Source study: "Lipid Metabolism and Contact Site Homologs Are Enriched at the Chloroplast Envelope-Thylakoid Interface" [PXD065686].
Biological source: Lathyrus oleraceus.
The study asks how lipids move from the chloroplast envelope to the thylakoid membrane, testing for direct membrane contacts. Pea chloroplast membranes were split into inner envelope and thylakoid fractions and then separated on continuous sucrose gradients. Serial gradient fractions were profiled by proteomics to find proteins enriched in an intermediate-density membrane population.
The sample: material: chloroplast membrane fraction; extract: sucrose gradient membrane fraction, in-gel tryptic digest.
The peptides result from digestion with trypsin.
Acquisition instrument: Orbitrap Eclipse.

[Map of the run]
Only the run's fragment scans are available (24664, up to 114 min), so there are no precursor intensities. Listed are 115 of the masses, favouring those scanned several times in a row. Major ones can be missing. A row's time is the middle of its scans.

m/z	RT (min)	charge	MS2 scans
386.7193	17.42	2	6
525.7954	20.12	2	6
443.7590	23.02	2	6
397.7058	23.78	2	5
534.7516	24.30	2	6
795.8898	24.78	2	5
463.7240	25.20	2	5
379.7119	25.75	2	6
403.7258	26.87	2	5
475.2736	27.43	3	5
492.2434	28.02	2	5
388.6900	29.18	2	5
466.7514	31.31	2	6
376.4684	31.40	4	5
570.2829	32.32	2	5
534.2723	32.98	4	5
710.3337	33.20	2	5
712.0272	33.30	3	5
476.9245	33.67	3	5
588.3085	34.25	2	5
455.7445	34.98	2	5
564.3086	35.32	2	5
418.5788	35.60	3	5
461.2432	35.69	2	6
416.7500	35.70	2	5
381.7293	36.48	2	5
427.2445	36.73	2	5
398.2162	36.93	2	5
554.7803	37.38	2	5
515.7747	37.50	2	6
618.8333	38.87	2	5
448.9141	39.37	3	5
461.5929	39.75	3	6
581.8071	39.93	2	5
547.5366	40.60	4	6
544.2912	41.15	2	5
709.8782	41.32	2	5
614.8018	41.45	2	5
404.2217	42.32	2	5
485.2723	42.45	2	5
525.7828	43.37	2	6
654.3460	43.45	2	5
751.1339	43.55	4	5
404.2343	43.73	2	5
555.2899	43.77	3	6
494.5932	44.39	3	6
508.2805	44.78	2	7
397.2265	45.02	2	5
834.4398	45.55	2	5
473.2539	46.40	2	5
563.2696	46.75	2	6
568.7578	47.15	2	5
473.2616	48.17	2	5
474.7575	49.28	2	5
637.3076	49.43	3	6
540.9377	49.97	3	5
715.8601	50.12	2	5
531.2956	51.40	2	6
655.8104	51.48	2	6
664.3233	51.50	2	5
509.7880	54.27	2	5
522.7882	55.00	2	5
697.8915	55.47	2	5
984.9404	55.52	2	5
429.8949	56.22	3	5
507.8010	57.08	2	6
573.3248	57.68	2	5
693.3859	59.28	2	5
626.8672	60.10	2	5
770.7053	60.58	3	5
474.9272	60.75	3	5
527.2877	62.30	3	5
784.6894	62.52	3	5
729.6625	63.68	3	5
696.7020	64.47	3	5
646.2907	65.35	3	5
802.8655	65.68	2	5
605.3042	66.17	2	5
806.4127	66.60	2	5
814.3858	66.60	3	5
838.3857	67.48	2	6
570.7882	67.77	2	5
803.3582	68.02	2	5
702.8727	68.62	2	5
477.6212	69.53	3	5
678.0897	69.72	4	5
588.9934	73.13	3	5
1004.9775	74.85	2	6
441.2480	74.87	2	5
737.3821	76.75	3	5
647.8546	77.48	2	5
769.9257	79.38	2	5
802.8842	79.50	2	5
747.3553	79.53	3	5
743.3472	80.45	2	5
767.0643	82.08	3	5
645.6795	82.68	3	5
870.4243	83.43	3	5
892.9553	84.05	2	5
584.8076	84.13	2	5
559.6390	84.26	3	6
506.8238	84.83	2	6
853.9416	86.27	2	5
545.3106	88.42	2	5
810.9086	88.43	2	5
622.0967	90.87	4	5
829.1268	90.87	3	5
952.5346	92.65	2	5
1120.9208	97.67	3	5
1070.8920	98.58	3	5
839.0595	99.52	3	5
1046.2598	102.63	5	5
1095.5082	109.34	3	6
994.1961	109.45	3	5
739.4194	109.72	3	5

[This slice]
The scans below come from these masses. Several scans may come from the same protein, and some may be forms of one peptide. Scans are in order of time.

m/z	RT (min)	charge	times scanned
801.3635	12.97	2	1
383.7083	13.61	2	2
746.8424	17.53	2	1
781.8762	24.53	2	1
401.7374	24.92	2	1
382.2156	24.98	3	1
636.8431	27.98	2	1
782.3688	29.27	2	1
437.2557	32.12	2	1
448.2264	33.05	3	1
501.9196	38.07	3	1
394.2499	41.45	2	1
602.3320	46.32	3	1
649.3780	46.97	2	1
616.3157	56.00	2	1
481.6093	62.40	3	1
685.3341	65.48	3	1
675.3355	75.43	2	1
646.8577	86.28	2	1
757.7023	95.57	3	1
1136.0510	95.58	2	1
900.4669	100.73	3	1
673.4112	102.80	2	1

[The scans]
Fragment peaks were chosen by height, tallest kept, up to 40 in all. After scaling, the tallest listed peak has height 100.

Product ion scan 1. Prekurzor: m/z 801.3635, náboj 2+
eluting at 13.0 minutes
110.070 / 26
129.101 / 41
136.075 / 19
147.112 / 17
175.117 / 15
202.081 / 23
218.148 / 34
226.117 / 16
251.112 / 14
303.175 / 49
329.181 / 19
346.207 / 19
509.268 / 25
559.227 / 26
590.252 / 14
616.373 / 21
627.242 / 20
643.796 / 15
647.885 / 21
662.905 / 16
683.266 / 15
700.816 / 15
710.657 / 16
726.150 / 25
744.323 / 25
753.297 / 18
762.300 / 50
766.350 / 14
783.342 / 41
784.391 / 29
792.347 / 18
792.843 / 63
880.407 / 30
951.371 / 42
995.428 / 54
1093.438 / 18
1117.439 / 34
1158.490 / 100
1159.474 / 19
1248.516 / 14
Identified fragments:
* 129.101 = y1-H2O
* 136.075 = imm(Y)
* 147.112 = y1
* 202.081 = b2
* 218.148 = y2
* 329.181 = y3-NH3
* 346.207 = y3
* 509.268 = y4
* 590.252 = b5-NH3
* 643.796 = y10²⁺
* 700.816 = y11²⁺
* 744.323 = y12²⁺
* 766.350 = y6
* 792.347 = p-H2O²⁺
* 792.843 = p-NH3²⁺
* 880.407 = y7
* 995.428 = y8
* 1093.438 = b9
* 1158.490 = y9
Rank 1: NSNKYDNEQYQAK (prob. 0.99)
From: Peroxisomal biogenesis factor (KIW84_033723, A0A9D4XWM4)

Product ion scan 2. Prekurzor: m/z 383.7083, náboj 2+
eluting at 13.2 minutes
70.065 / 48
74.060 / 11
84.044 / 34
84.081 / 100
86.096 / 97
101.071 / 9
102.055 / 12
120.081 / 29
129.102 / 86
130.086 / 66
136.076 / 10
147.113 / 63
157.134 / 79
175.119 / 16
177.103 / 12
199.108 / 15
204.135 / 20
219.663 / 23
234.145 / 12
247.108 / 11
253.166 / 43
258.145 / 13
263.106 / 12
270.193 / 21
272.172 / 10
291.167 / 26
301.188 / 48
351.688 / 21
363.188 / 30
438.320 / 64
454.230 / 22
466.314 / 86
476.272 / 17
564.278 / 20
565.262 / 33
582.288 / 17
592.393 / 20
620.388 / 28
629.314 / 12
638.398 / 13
Identified fragments:
* 84.044 = imm(Q-NH3)
* 84.081 = imm(K-NH3)
* 86.096 = imm(L/I)
* 101.071 = imm(Q)
* 129.102 = y1-H2O
* 130.086 = y1-NH3
* 136.076 = imm(Y)
* 147.113 = y1
* 157.134 = a2
* 234.145 = y2
* 291.167 = y3
* 454.230 = y4
* 564.278 = y5-H2O
* 565.262 = y5-NH3
* 582.288 = y5
Rank 1: AIQYGSK (prob. 0.99)
From: Peroxisomal biogenesis factor (KIW84_033723, A0A9D4XWM4)

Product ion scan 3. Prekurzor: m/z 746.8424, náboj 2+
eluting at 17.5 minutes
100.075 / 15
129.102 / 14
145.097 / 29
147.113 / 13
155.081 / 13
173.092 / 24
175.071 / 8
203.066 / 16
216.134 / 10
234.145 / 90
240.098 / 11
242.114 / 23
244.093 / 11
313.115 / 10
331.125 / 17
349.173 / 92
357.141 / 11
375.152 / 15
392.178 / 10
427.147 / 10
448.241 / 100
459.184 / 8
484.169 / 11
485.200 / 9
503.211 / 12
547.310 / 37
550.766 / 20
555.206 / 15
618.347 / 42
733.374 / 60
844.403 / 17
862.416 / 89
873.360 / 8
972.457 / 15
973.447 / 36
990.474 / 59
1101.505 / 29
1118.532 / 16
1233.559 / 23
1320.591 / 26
Identified fragments:
* 129.102 = y1-H2O
* 145.097 = a2
* 147.113 = y1
* 155.081 = b2-H2O
* 173.092 = b2
* 175.071 = internal SD-CO
* 203.066 = internal SD
* 216.134 = y2-H2O
* 234.145 = y2
* 242.114 = b3-H2O
* 244.093 = internal DQ
* 313.115 = internal SDQ-H2O
* 331.125 = internal SDQ
* 349.173 = y3
* 357.141 = b4-H2O
* 375.152 = b4
* 448.241 = y4
* 459.184 = internal SDQQ
* 485.200 = b5-H2O
* 503.211 = b5
* 547.310 = y5
* 550.766 = y10-H2O²⁺
* 618.347 = y6
* 733.374 = y7
* 844.403 = y8-H2O
* 862.416 = y8
* 972.457 = y9-H2O
* 973.447 = y9-NH3
* 990.474 = y9
* 1101.505 = y10-NH3
* 1118.532 = y10
* 1233.559 = y11
* 1320.591 = y12
Rank 1: ATSDQQEDAVVDSK (prob. 0.99)
From: PGR5-like protein 1A (KIW84_025290, A0A9D4YIU0)

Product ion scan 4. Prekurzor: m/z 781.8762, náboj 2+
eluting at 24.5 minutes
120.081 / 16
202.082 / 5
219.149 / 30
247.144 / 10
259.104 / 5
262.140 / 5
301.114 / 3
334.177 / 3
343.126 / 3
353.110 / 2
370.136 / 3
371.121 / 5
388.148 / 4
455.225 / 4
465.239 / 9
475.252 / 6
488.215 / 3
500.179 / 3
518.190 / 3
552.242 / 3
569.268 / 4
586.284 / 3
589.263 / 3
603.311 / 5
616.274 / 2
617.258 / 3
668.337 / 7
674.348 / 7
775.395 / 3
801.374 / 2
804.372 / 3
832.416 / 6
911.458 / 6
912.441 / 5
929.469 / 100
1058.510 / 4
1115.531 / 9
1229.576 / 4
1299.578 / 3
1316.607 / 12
Identified fragments:
* 120.081 = imm(F)
* 202.082 = internal SN
* 219.149 = a2
* 247.144 = b2
* 259.104 = internal SNG
* 262.140 = y2
* 301.114 = internal NGE
* 334.177 = b3
* 388.148 = internal SNGE
* 455.225 = internal PGTAQ
* 465.239 = y9²⁺
* 475.252 = y4
* 488.215 = b5-NH3
* 569.268 = internal PGTAQN
* 586.284 = y5-NH3
* 603.311 = y5
* 616.274 = b6-H2O
* 617.258 = b6-NH3
* 674.348 = y6
* 775.395 = y7
* 832.416 = y8
* 911.458 = y9-H2O
* 912.441 = y9-NH3
* 929.469 = y9
* 1058.510 = y10
* 1115.531 = y11
* 1229.576 = y12
* 1299.578 = y13-NH3
* 1316.607 = y13
Rank 1: FVSNGEPGTAQNVDK (prob. 0.99)
From: Peroxisomal biogenesis factor (KIW84_033723, A0A9D4XWM4)

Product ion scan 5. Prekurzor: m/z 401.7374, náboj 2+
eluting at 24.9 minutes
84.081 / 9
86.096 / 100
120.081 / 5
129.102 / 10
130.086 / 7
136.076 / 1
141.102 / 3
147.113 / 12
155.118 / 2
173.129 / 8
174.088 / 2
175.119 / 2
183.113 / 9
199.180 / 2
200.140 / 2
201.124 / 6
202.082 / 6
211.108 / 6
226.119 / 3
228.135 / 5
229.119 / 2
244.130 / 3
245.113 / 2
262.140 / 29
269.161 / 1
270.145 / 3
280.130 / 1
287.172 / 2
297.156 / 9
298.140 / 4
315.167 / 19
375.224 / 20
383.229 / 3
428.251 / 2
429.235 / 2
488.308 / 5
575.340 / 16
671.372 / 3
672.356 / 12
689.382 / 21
Identified fragments:
* 84.081 = imm(K-NH3)
* 86.096 = imm(L/I)
* 129.102 = y1-H2O
* 130.086 = y1-NH3
* 147.113 = y1
* 173.129 = internal SL-CO
* 174.088 = internal NS-CO
* 183.113 = internal SL-H2O
* 200.140 = a2
* 201.124 = internal SL
* 202.082 = internal NS
* 211.108 = b2-NH3
* 228.135 = b2
* 229.119 = internal ID
* 244.130 = y2-H2O
* 245.113 = y2-NH3
* 262.140 = y2
* 287.172 = a3
* 297.156 = b3-H2O
* 298.140 = b3-NH3
* 315.167 = b3
* 375.224 = y3
* 428.251 = b4
* 429.235 = internal SLID
* 488.308 = y4
* 575.340 = y5
* 671.372 = y6-H2O
* 672.356 = y6-NH3
* 689.382 = y6
Rank 1: INSLIDK (prob. 0.99)
From: Peptidase S54 rhomboid domain-containing protein (KIW84_056921, A0A9D5AHF4)

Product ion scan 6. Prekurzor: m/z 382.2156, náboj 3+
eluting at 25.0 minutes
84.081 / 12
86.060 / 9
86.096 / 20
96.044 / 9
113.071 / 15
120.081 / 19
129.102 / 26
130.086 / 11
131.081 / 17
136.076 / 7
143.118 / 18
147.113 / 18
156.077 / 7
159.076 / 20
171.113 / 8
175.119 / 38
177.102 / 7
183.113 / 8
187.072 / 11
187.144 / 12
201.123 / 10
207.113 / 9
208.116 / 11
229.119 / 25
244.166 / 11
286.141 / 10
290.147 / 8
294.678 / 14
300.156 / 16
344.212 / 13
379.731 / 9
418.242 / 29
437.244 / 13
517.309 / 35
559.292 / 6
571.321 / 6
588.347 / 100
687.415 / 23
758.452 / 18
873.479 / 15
Identified fragments:
* 84.081 = imm(K-NH3)
* 86.096 = imm(L/I)
* 131.081 = a2
* 143.118 = internal AV-CO
* 159.076 = b2
* 171.113 = internal AV
* 175.119 = y1
* 187.072 = internal DA
* 201.123 = internal LD-CO
* 229.119 = internal LD
* 244.166 = a3
* 286.141 = internal DAV
* 290.147 = y2
* 294.678 = y5²⁺
* 300.156 = internal LDA
* 344.212 = y6²⁺
* 379.731 = y7²⁺
* 418.242 = y3
* 437.244 = y8²⁺
* 517.309 = y4
* 571.321 = y5-NH3
* 588.347 = y5
* 687.415 = y6
* 758.452 = y7
* 873.479 = y8
Rank 1: GTLDAVAVKDR (prob. 0.99)
From: Methyltransferase type 11 domain-containing protein (KIW84_076936, A0A9D4W147)

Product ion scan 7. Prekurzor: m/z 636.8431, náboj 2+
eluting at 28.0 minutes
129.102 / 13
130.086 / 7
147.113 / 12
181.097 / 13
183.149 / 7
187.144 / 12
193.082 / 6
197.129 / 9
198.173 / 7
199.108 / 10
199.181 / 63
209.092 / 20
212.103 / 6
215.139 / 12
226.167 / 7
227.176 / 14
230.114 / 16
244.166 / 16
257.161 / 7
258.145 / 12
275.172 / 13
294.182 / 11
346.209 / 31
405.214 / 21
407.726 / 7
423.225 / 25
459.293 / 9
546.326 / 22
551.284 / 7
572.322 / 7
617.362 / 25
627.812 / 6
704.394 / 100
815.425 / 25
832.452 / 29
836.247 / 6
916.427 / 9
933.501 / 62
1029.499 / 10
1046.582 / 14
Identified fragments:
* 129.102 = y1-H2O
* 130.086 = y1-NH3
* 147.113 = y1
* 187.144 = internal IT-CO
* 197.129 = internal IT-H2O
* 199.108 = a2
* 209.092 = b2-H2O
* 212.103 = internal TQ-H2O
* 215.139 = internal IT
* 230.114 = internal TQ
* 257.161 = y2-H2O
* 258.145 = y2-NH3
* 275.172 = y2
* 346.209 = y3
* 407.726 = y8-H2O²⁺
* 423.225 = b4-H2O
* 459.293 = y4
* 546.326 = y5
* 551.284 = b5-H2O
* 572.322 = y11²⁺
* 617.362 = y6
* 704.394 = y7
* 815.425 = y8-NH3
* 832.452 = y8
* 933.501 = y9
* 1046.582 = y10
Rank 1: EPITQSASIAQK (prob. 0.99)
From: Transmembrane protein (KIW84_052728, A0A9D4WSI8)

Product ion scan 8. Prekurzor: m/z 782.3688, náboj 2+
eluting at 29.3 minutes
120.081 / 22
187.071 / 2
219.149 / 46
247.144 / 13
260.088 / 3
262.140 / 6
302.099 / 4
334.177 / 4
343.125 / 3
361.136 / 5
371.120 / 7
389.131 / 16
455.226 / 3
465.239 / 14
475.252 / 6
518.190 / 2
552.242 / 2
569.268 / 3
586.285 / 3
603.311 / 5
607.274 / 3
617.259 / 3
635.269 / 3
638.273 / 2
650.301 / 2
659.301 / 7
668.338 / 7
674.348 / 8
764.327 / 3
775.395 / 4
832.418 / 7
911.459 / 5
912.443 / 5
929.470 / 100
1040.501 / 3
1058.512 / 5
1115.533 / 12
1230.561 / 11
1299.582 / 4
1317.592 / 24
Against scan 4, the neutral mass is about 0.99 Da heavier. Recurring here: scan 4's y5, y6, y7, y8, y9, y9²⁺, y10 and y11. Moved by the same mass: scan 4's y12 to 1230.561, y13 to 1317.592.
Identified fragments:
* 120.081 = imm(F)
* 187.071 = internal GE
* 219.149 = a2
* 247.144 = b2
* 260.088 = internal SN(deam)G
* 262.140 = y2
* 302.099 = internal N(deam)GE
* 334.177 = b3
* 389.131 = internal SN(deam)GE
* 455.226 = internal PGTAQ
* 465.239 = y9²⁺
* 475.252 = y4
* 569.268 = internal PGTAQN
* 586.285 = y5-NH3
* 603.311 = y5
* 607.274 = y12-NH3²⁺
* 617.259 = b6-H2O
* 635.269 = b6
* 650.301 = y13-H2O²⁺
* 659.301 = y13²⁺
* 674.348 = y6
* 775.395 = y7
* 832.418 = y8
* 911.459 = y9-H2O
* 912.443 = y9-NH3
* 929.470 = y9
* 1040.501 = y10-H2O
* 1058.512 = y10
* 1115.533 = y11
* 1230.561 = y12
* 1299.582 = y13-H2O
* 1317.592 = y13
Rank 1: FVSN(deam)GEPGTAQNVDK (prob. 0.99)
From: Peroxisomal biogenesis factor (KIW84_033723, A0A9D4XWM4)

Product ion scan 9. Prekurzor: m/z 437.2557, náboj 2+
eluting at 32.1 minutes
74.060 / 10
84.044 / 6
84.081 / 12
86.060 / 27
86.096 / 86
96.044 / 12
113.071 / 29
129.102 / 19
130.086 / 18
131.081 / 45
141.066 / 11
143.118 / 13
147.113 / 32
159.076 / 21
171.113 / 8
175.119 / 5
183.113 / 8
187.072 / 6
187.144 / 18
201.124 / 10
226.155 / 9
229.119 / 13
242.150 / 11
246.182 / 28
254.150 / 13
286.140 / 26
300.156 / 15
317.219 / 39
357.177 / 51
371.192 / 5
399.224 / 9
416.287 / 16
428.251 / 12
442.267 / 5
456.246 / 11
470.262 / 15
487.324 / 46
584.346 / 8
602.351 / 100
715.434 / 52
Against scan 6, the neutral mass is about 271.13 Da lighter. The peaks in common include that scan's b2. Moved by the same mass: scan 6's y3 to 147.113 (y1 here), y4 to 246.182 (y2 here), y5 to 317.219 (y3 here), y6 to 416.287 (y4 here), y7 to 487.324 (y5 here).
Identified fragments:
* 74.060 = imm(T)
* 84.081 = imm(K-NH3)
* 86.096 = imm(L/I)
* 129.102 = y1-H2O
* 130.086 = y1-NH3
* 131.081 = a2
* 141.066 = b2-H2O
* 143.118 = internal AV-CO
* 147.113 = y1
* 159.076 = b2
* 171.113 = internal AV
* 187.072 = internal DA
* 201.124 = internal LD-CO
* 229.119 = internal LD
* 242.150 = internal AVA
* 246.182 = y2
* 254.150 = b3-H2O
* 286.140 = internal DAV
* 300.156 = internal LDA
* 317.219 = y3
* 357.177 = internal DAVA
* 399.224 = internal LDAV
* 416.287 = y4
* 428.251 = p-H2O²⁺
* 487.324 = y5
* 584.346 = y6-H2O
* 602.351 = y6
* 715.434 = y7
Rank 1: GTLDAVAVK (prob. 0.99)
From: Methyltransferase type 11 domain-containing protein (KIW84_076936, A0A9D4W147)

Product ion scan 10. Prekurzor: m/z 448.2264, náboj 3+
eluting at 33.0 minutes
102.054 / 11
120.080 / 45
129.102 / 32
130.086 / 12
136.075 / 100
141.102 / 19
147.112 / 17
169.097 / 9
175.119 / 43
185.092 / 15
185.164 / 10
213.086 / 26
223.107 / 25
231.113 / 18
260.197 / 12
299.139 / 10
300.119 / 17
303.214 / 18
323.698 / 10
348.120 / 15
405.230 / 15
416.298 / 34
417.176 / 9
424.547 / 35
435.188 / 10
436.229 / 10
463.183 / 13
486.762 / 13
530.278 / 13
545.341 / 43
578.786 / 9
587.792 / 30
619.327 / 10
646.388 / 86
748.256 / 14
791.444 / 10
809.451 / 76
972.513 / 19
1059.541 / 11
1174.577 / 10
Identified fragments:
* 102.054 = imm(E)
* 136.075 = imm(Y)
* 141.102 = a2
* 169.097 = b2
* 175.119 = y1
* 185.092 = internal PD-CO
* 213.086 = internal PD
* 300.119 = internal PDS
* 303.214 = y2
* 323.698 = y5²⁺
* 405.230 = y6²⁺
* 416.298 = y3
* 424.547 = y10³⁺
* 463.183 = internal PDSY
* 486.762 = y7²⁺
* 530.278 = y8²⁺
* 545.341 = y4
* 578.786 = y9-H2O²⁺
* 587.792 = y9²⁺
* 646.388 = y5
* 791.444 = y6-H2O
* 809.451 = y6
* 972.513 = y7
* 1059.541 = y8
* 1174.577 = y9
Rank 1: APDSYYTELKR (prob. 0.99)
From: Aminotransferase class I/classII large domain-containing protein (KIW84_053899, A0A9D4WRM8)

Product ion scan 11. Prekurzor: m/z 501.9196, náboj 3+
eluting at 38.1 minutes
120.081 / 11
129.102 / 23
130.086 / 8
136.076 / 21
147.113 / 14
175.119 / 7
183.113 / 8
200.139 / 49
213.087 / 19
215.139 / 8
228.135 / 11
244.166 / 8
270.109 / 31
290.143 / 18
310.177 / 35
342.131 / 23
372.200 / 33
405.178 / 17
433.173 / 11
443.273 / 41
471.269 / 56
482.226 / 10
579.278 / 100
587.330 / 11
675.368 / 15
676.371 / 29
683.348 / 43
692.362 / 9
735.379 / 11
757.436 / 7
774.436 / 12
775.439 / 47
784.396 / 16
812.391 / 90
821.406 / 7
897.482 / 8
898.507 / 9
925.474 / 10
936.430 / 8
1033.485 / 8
Identified fragments:
* 129.102 = y1-H2O
* 130.086 = y1-NH3
* 136.076 = imm(Y)
* 147.113 = y1
* 200.139 = internal QV-CO
* 213.087 = internal PD
* 228.135 = internal QV
* 270.109 = internal PGD
* 290.143 = y5²⁺
* 310.177 = y2
* 342.131 = internal PDE
* 372.200 = b3
* 433.173 = internal PGDY
* 443.273 = a4
* 471.269 = b4
* 482.226 = y4
* 579.278 = y5
* 683.348 = b6
* 692.362 = y6
* 784.396 = a7
* 812.391 = b7
* 821.406 = y7
* 897.482 = a8
* 925.474 = b8
* 936.430 = y8
* 1033.485 = y9
Rank 1: RSQVPDELPGDYK (prob. 0.99)
From: Uncharacterized protein (KIW84_062084, A0A9D5A360)

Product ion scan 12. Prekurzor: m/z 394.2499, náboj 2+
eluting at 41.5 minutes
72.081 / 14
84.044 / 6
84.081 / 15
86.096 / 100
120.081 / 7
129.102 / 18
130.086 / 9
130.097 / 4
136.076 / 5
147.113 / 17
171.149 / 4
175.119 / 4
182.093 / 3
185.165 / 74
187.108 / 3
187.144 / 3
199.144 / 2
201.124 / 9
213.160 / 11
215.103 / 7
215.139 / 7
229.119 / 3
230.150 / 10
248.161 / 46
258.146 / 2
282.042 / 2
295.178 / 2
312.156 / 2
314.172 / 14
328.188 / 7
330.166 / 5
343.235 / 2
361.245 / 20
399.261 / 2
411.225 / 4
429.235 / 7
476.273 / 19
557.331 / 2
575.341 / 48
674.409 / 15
Identified fragments:
* 72.081 = imm(V)
* 84.081 = imm(K-NH3)
* 86.096 = imm(L/I)
* 129.102 = y1-H2O
* 130.086 = y1-NH3
* 147.113 = y1
* 185.165 = a2
* 201.124 = internal TV
* 213.160 = b2
* 229.119 = internal LD
* 312.156 = internal LDT-H2O
* 328.188 = b3
* 330.166 = internal LDT
* 411.225 = b4-H2O
* 429.235 = b4
* 557.331 = y5-H2O
* 575.341 = y5
Rank 1: VLDTVLK (prob. 0.85)
From: Uncharacterized protein (KIW84_020391, A0A9D4Y789)

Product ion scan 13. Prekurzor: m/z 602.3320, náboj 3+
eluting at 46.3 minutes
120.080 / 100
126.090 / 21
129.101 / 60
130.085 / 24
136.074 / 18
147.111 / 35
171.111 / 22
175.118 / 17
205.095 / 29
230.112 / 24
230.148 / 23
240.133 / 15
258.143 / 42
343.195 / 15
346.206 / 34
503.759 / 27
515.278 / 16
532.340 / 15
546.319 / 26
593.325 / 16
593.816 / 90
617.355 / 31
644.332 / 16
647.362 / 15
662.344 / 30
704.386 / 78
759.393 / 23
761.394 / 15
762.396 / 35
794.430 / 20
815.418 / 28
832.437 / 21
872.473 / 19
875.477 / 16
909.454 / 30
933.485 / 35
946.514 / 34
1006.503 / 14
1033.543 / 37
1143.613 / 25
Against scan 7, this peptide measures about 532.30 Da heavier. Recurring here: scan 7's y1, y3, y5, y6, y7, y8 and y9.
Identified fragments:
* 120.080 = imm(F)
* 129.101 = y1-H2O
* 130.085 = y1-NH3
* 147.111 = y1
* 205.095 = b2
* 230.112 = internal TQ
* 230.148 = y4²⁺
* 258.143 = y2-NH3
* 343.195 = internal ITQ
* 346.206 = y3
* 515.278 = y10-NH3²⁺
* 546.319 = y5
* 617.355 = y6
* 644.332 = b6-H2O
* 662.344 = b6
* 704.386 = y7
* 759.393 = b7
* 815.418 = y8-NH3
* 832.437 = y8
* 872.473 = b8
* 933.485 = y9
* 1143.613 = y11
Rank 1: FGVTKEPITQSASIAQK (prob. 0.99)
From: Transmembrane protein (KIW84_052728, A0A9D4WSI8)

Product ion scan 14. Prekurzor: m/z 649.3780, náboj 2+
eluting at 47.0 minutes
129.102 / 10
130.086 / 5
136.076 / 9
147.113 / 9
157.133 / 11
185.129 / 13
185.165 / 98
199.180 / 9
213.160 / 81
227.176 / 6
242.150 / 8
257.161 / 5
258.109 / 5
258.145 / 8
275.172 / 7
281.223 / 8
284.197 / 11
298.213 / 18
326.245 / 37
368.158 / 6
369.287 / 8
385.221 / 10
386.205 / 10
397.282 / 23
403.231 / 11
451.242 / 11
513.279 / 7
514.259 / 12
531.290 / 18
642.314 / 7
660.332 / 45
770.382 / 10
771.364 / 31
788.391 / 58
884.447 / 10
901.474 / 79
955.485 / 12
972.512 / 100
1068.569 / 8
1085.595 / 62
Identified fragments:
* 129.102 = y1-H2O
* 130.086 = y1-NH3
* 147.113 = y1
* 157.133 = internal LA-CO
* 185.129 = internal LA
* 185.165 = a2
* 199.180 = internal LL-CO
* 213.160 = b2
* 227.176 = internal LL
* 242.150 = internal LQ
* 257.161 = y2-H2O
* 258.109 = internal QE
* 258.145 = y2-NH3
* 275.172 = y2
* 298.213 = internal LLA
* 326.245 = b3
* 369.287 = a4
* 385.221 = y3-H2O
* 386.205 = y3-NH3
* 397.282 = b4
* 403.231 = y3
* 451.242 = y7²⁺
* 513.279 = y4-H2O
* 514.259 = y4-NH3
* 531.290 = y4
* 660.332 = y5
* 770.382 = y6-H2O
* 771.364 = y6-NH3
* 788.391 = y6
* 884.447 = y7-NH3
* 901.474 = y7
* 955.485 = y8-NH3
* 972.512 = y8
* 1068.569 = y9-NH3
* 1085.595 = y9
Rank 1: VLLALQEQQQK (prob. 0.99)
From: Transmembrane protein (KIW84_052728, A0A9D4WSI8)

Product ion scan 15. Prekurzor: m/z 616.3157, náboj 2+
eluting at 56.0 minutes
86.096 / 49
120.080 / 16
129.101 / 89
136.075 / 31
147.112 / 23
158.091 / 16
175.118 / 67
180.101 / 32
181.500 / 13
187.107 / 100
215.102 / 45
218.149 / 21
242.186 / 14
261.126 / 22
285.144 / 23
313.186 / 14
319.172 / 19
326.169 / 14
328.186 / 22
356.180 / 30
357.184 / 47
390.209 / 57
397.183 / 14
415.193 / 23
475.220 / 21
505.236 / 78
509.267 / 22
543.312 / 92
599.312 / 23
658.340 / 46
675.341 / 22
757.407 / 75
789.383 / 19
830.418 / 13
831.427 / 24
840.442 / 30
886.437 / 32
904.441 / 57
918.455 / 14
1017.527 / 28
Identified fragments:
* 86.096 = imm(L/I)
* 129.101 = y1-H2O
* 147.112 = y1
* 187.107 = a2
* 215.102 = b2
* 218.149 = y2
* 261.126 = internal IM(ox)
* 326.169 = internal PVE
* 328.186 = b3
* 475.220 = b4
* 509.267 = y9²⁺
* 543.312 = y5
* 658.340 = y6
* 757.407 = y7
* 840.442 = y8-CH4SO
* 886.437 = y8-H2O
* 904.441 = y8
* 1017.527 = y9
Rank 1: DVIM(ox)VDPVEAK (prob. 0.99)
From: Uncharacterized protein (KIW84_040359, A0A9D4X7B5)

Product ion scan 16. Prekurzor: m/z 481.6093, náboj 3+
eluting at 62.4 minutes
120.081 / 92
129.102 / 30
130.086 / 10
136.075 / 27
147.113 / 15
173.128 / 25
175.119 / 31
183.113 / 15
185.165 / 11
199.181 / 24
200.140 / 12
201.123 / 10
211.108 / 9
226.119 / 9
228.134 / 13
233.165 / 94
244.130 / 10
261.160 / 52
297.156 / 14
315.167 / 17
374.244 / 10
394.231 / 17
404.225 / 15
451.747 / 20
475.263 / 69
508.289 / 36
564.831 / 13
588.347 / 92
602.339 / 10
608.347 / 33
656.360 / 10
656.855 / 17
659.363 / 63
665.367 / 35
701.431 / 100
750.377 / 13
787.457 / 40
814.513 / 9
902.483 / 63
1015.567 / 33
Compared with scan 5, the neutral mass is about 640.35 Da heavier. Shared peaks include scan 5's b2 and b3. Shifted by that mass: scan 5's y1 to 787.457 (y6 here), y2 to 902.483 (y7 here), y3 to 1015.567 (y8 here).
Identified fragments:
* 175.119 = y1
* 200.140 = a2
* 211.108 = b2-NH3
* 228.134 = b2
* 297.156 = b3-H2O
* 315.167 = b3
* 394.231 = y6²⁺
* 451.747 = y7²⁺
* 508.289 = y8²⁺
* 564.831 = y9²⁺
* 602.339 = y4
* 608.347 = y10²⁺
* 656.360 = b6
* 656.855 = y11-NH3²⁺
* 659.363 = y5
* 665.367 = y11²⁺
* 787.457 = y6
* 902.483 = y7
* 1015.567 = y8
Rank 1: INSLIDKGQLWR (prob. 0.99)
From: Peptidase S54 rhomboid domain-containing protein (KIW84_056921, A0A9D5AHF4)

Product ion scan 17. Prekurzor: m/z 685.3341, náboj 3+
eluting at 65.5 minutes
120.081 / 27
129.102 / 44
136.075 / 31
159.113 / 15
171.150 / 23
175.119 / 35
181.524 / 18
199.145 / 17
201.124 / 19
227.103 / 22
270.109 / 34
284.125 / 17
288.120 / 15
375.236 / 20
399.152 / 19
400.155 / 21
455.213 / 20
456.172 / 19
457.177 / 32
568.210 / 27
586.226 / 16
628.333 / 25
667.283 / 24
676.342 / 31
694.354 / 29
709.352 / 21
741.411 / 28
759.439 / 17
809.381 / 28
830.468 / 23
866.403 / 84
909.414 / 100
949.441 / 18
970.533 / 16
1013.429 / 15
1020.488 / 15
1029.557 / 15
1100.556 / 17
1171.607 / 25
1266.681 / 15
Identified fragments: no assignments
Rank 1: no confident match

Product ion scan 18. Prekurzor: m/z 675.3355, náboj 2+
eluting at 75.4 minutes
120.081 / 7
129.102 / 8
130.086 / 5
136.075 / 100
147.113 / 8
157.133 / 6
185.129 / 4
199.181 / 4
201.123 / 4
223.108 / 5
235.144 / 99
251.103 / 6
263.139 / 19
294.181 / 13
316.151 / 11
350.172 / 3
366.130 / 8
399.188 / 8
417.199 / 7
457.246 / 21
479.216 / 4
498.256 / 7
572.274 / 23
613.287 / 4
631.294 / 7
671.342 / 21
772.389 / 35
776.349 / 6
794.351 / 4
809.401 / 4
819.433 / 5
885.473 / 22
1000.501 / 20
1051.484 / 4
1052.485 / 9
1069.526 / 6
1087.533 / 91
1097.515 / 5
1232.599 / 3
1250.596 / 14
Identified fragments:
* 120.081 = imm(F)
* 129.102 = y1-H2O
* 130.086 = y1-NH3
* 136.075 = imm(Y)
* 147.113 = y1
* 201.123 = internal TV
* 223.108 = internal YS-CO
* 235.144 = a2
* 251.103 = internal YS
* 263.139 = b2
* 294.181 = y2
* 316.151 = internal SDL
* 350.172 = b3
* 366.130 = internal YSD
* 417.199 = internal SDLT
* 457.246 = y3
* 479.216 = internal YSDL
* 572.274 = y4
* 671.342 = y5
* 772.389 = y6
* 885.473 = y7
* 1000.501 = y8
* 1069.526 = y9-H2O
* 1087.533 = y9
* 1250.596 = y10
Rank 1: VYSDLTVDYFK (prob. 0.99)
From: PGR5-like protein 1A (KIW84_025290, A0A9D4YIU0)

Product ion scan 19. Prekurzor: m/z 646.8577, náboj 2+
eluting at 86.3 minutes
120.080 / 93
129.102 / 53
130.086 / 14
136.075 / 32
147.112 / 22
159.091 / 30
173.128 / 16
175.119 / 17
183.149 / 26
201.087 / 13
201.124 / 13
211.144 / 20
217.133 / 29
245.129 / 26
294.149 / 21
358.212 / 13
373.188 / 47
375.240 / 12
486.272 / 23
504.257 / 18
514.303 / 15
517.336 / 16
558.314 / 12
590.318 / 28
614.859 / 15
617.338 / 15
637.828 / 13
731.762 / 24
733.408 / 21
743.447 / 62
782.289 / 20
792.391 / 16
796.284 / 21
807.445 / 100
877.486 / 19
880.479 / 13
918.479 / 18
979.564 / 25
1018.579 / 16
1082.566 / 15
Identified fragments:
* 120.080 = imm(F)
* 129.102 = y1-H2O
* 130.086 = y1-NH3
* 147.112 = y1
* 183.149 = a2
* 211.144 = b2
* 294.149 = y2
* 358.212 = b3
* 373.188 = internal PFQ
* 486.272 = b4
* 514.303 = internal PFGLV
* 558.314 = y10-CH4SO²⁺
* 590.318 = y10²⁺
* 614.859 = p-CH4SO²⁺
* 743.447 = y7-CH4SO
* 807.445 = y7
* 918.479 = y8-NH3
* 1018.579 = y9-CH4SO
* 1082.566 = y9
Rank 1: LPFQPFGLVM(ox)K (prob. 0.99)
From: Calcium load-activated calcium channel (KIW84_033032, A0A9D4Y074)

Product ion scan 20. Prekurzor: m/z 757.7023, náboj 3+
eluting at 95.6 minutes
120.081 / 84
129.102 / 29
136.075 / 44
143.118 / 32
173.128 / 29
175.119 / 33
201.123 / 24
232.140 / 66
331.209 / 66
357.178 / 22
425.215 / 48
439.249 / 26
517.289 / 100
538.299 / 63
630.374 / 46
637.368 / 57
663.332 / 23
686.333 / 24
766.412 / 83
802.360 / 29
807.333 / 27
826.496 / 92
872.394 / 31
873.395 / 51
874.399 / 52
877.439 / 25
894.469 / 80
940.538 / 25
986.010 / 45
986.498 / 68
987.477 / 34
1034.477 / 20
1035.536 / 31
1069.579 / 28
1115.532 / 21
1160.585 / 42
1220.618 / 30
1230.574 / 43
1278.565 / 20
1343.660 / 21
Identified fragments:
* 129.102 = a2
* 136.075 = imm(Y)
* 175.119 = y1
* 357.178 = internal VQE
* 425.215 = y3
* 538.299 = y4
* 637.368 = y5
* 766.412 = y6
* 877.439 = y7-NH3
* 894.469 = y7
* 1278.565 = b12
Rank 1: GVYGPWTVESSDVQEVISYR (prob. 0.90)
From: Uncharacterized protein (KIW84_065278, A0A9D5A9F7)

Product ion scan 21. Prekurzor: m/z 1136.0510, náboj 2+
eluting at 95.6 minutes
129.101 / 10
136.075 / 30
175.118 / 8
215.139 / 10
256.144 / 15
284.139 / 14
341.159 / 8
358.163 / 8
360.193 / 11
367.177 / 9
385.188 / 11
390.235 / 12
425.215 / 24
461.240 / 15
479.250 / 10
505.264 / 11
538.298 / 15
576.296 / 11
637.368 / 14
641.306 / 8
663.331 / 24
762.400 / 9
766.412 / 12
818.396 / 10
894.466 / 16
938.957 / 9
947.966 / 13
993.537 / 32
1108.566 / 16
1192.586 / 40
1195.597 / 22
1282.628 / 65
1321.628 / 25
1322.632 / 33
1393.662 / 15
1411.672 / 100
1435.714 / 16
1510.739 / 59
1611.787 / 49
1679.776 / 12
The same neutral mass as scan 20, at another charge and at about the same time. Recurring here: scan 20's y1, y3, y4, y5, y6 and y7.
Identified fragments:
* 129.101 = a2
* 136.075 = imm(Y)
* 175.118 = y1
* 256.144 = internal PW-CO
* 284.139 = internal PW
* 341.159 = internal GPW
* 367.177 = internal PWT-H2O
* 385.188 = internal PWT
* 425.215 = y3
* 538.298 = y4
* 637.368 = y5
* 766.412 = y6
* 894.466 = y7
* 938.957 = y16-H2O²⁺
* 947.966 = y16²⁺
* 993.537 = y8
* 1108.566 = y9
* 1195.597 = y10
* 1282.628 = y11
* 1393.662 = y12-H2O
* 1411.672 = y12
* 1510.739 = y13
* 1611.787 = y14
Rank 1: GVYGPWTVESSDVQEVISYR (prob. 0.99)
From: Uncharacterized protein (KIW84_065278, A0A9D5A9F7)
Likely interfering peptide: LTYTLDEIEGPFEVSADGSVK/2 at m/z 1135.56, with b2 215.139, y4 390.235, b4 479.250, y5 505.264, y6 576.296, y7 663.331, y8 762.400, y12 1192.586, y13 1321.628

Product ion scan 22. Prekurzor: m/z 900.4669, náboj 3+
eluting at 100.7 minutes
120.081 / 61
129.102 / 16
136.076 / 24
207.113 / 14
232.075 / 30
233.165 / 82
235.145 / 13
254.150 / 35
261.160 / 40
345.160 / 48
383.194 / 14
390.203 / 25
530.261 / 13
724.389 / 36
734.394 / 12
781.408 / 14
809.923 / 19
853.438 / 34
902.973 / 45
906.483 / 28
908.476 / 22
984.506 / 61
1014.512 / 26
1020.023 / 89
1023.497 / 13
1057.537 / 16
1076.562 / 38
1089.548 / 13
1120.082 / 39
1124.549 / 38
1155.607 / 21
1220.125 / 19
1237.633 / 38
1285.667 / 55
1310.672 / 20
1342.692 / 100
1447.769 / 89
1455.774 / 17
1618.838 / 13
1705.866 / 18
Identified fragments:
* 120.081 = imm(F)
* 129.102 = y1-H2O
* 136.076 = imm(Y)
* 233.165 = a2
* 261.160 = b2
* 390.203 = b3
* 530.261 = b5-H2O
* 724.389 = y12²⁺
* 781.408 = y13²⁺
* 809.923 = y14²⁺
* 853.438 = y15²⁺
* 902.973 = y16²⁺
* 908.476 = y7
* 984.506 = y17²⁺
* 1020.023 = y18²⁺
* 1023.497 = y8
* 1076.562 = y19²⁺
* 1120.082 = y20²⁺
* 1124.549 = y9
* 1155.607 = y21²⁺
* 1220.125 = y22²⁺
* 1237.633 = y10
* 1447.769 = y12
* 1618.838 = y14
* 1705.866 = y15
Rank 1: FLEASIAYVSGNPILTDKEFDELK (prob. 0.99)
From: PGR5-like protein 1A (KIW84_025290, A0A9D4YIU0)

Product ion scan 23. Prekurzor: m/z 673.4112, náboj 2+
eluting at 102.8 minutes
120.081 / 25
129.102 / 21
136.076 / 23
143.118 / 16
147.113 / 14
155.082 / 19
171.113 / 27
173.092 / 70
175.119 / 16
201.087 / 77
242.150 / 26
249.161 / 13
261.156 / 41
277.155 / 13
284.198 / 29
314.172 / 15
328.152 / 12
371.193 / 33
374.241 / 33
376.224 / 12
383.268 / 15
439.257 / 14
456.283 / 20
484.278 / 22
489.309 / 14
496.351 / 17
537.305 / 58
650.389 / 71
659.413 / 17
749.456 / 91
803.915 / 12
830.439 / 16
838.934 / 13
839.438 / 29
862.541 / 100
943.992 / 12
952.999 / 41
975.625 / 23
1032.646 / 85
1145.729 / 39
Identified fragments:
* 129.102 = y1-H2O
* 136.076 = imm(Y)
* 143.118 = internal LG-CO
* 147.113 = y1
* 171.113 = internal LG
* 173.092 = a2
* 201.087 = b2
* 249.161 = internal LY-CO
* 261.156 = y2
* 277.155 = internal LY
* 284.198 = internal LGL
* 314.172 = b3
* 371.193 = b4
* 374.241 = y3
* 376.224 = internal VLY
* 383.268 = internal GLLV
* 456.283 = a5
* 484.278 = b5
* 489.309 = internal LVLY
* 537.305 = y4
* 650.389 = y5
* 749.456 = y6
* 862.541 = y7
* 975.625 = y8
* 1032.646 = y9
* 1145.729 = y10
Rank 1: AELGLLVLYLNK (prob. 0.99)
From: Peroxisomal biogenesis factor (KIW84_033723, A0A9D4XWM4)

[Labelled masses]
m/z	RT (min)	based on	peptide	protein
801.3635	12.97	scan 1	NSNKYDNEQYQAK	Peroxisomal biogenesis factor (A0A9D4XWM4)
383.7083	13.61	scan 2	AIQYGSK	Peroxisomal biogenesis factor (A0A9D4XWM4)
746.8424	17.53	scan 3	ATSDQQEDAVVDSK	PGR5-like protein 1A (A0A9D4YIU0)
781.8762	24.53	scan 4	FVSNGEPGTAQNVDK	Peroxisomal biogenesis factor (A0A9D4XWM4)
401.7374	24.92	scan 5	INSLIDK	Peptidase S54 rhomboid domain-containing protein (A0A9D5AHF4)
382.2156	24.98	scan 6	GTLDAVAVKDR	Methyltransferase type 11 domain-containing protein (A0A9D4W147)
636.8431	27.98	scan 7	EPITQSASIAQK	Transmembrane protein (A0A9D4WSI8)
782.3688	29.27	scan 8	FVSN(deam)GEPGTAQNVDK	Peroxisomal biogenesis factor (A0A9D4XWM4)
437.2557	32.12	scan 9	GTLDAVAVK	Methyltransferase type 11 domain-containing protein (A0A9D4W147)
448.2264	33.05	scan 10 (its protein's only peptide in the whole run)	APDSYYTELKR	Aminotransferase class I/classII large domain-containing protein (A0A9D4WRM8) (rests on one peptide)
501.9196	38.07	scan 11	RSQVPDELPGDYK	Uncharacterized protein (A0A9D5A360)
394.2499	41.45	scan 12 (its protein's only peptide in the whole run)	VLDTVLK	Uncharacterized protein (A0A9D4Y789) (rests on one peptide)
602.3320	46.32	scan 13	FGVTKEPITQSASIAQK	Transmembrane protein (A0A9D4WSI8)
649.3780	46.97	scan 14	VLLALQEQQQK	Transmembrane protein (A0A9D4WSI8)
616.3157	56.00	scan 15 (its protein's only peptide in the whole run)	DVIM(ox)VDPVEAK	Uncharacterized protein (A0A9D4X7B5) (rests on one peptide)
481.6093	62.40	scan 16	INSLIDKGQLWR	Peptidase S54 rhomboid domain-containing protein (A0A9D5AHF4)
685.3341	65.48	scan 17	not assigned	-
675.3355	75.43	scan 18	VYSDLTVDYFK	PGR5-like protein 1A (A0A9D4YIU0)
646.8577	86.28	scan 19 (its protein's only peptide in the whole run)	LPFQPFGLVM(ox)K	Calcium load-activated calcium channel (A0A9D4Y074) (rests on one peptide)
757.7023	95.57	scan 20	GVYGPWTVESSDVQEVISYR	Uncharacterized protein (A0A9D5A9F7)
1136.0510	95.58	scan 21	GVYGPWTVESSDVQEVISYR	Uncharacterized protein (A0A9D5A9F7)
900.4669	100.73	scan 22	FLEASIAYVSGNPILTDKEFDELK	PGR5-like protein 1A (A0A9D4YIU0)
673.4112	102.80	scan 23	AELGLLVLYLNK	Peroxisomal biogenesis factor (A0A9D4XWM4)

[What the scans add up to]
- Scans 1, 2, 4, 8 and 23: 4 peptides of Peroxisomal biogenesis factor (KIW84_033723, A0A9D4XWM4). These scans cover residues 9-20, 30-51 and 161-173 of its 236 residues.
- Scans 3, 18 and 22: 3 peptides of PGR5-like protein 1A (KIW84_025290, A0A9D4YIU0). These scans cover residues 59-72, 138-161 and 185-195 of its 317 residues.
- Scans 5 and 16: 2 peptides of Peptidase S54 rhomboid domain-containing protein (KIW84_056921, A0A9D5AHF4). These scans cover residues 160-171 of its 338 residues.
- Scans 6 and 9: 2 peptides of Methyltransferase type 11 domain-containing protein (KIW84_076936, A0A9D4W147). These scans cover residues 349-359 of its 372 residues.
- Scans 7, 13 and 14: 3 peptides of Transmembrane protein (KIW84_052728, A0A9D4WSI8). These scans cover residues 171-187 and 212-222 of its 265 residues.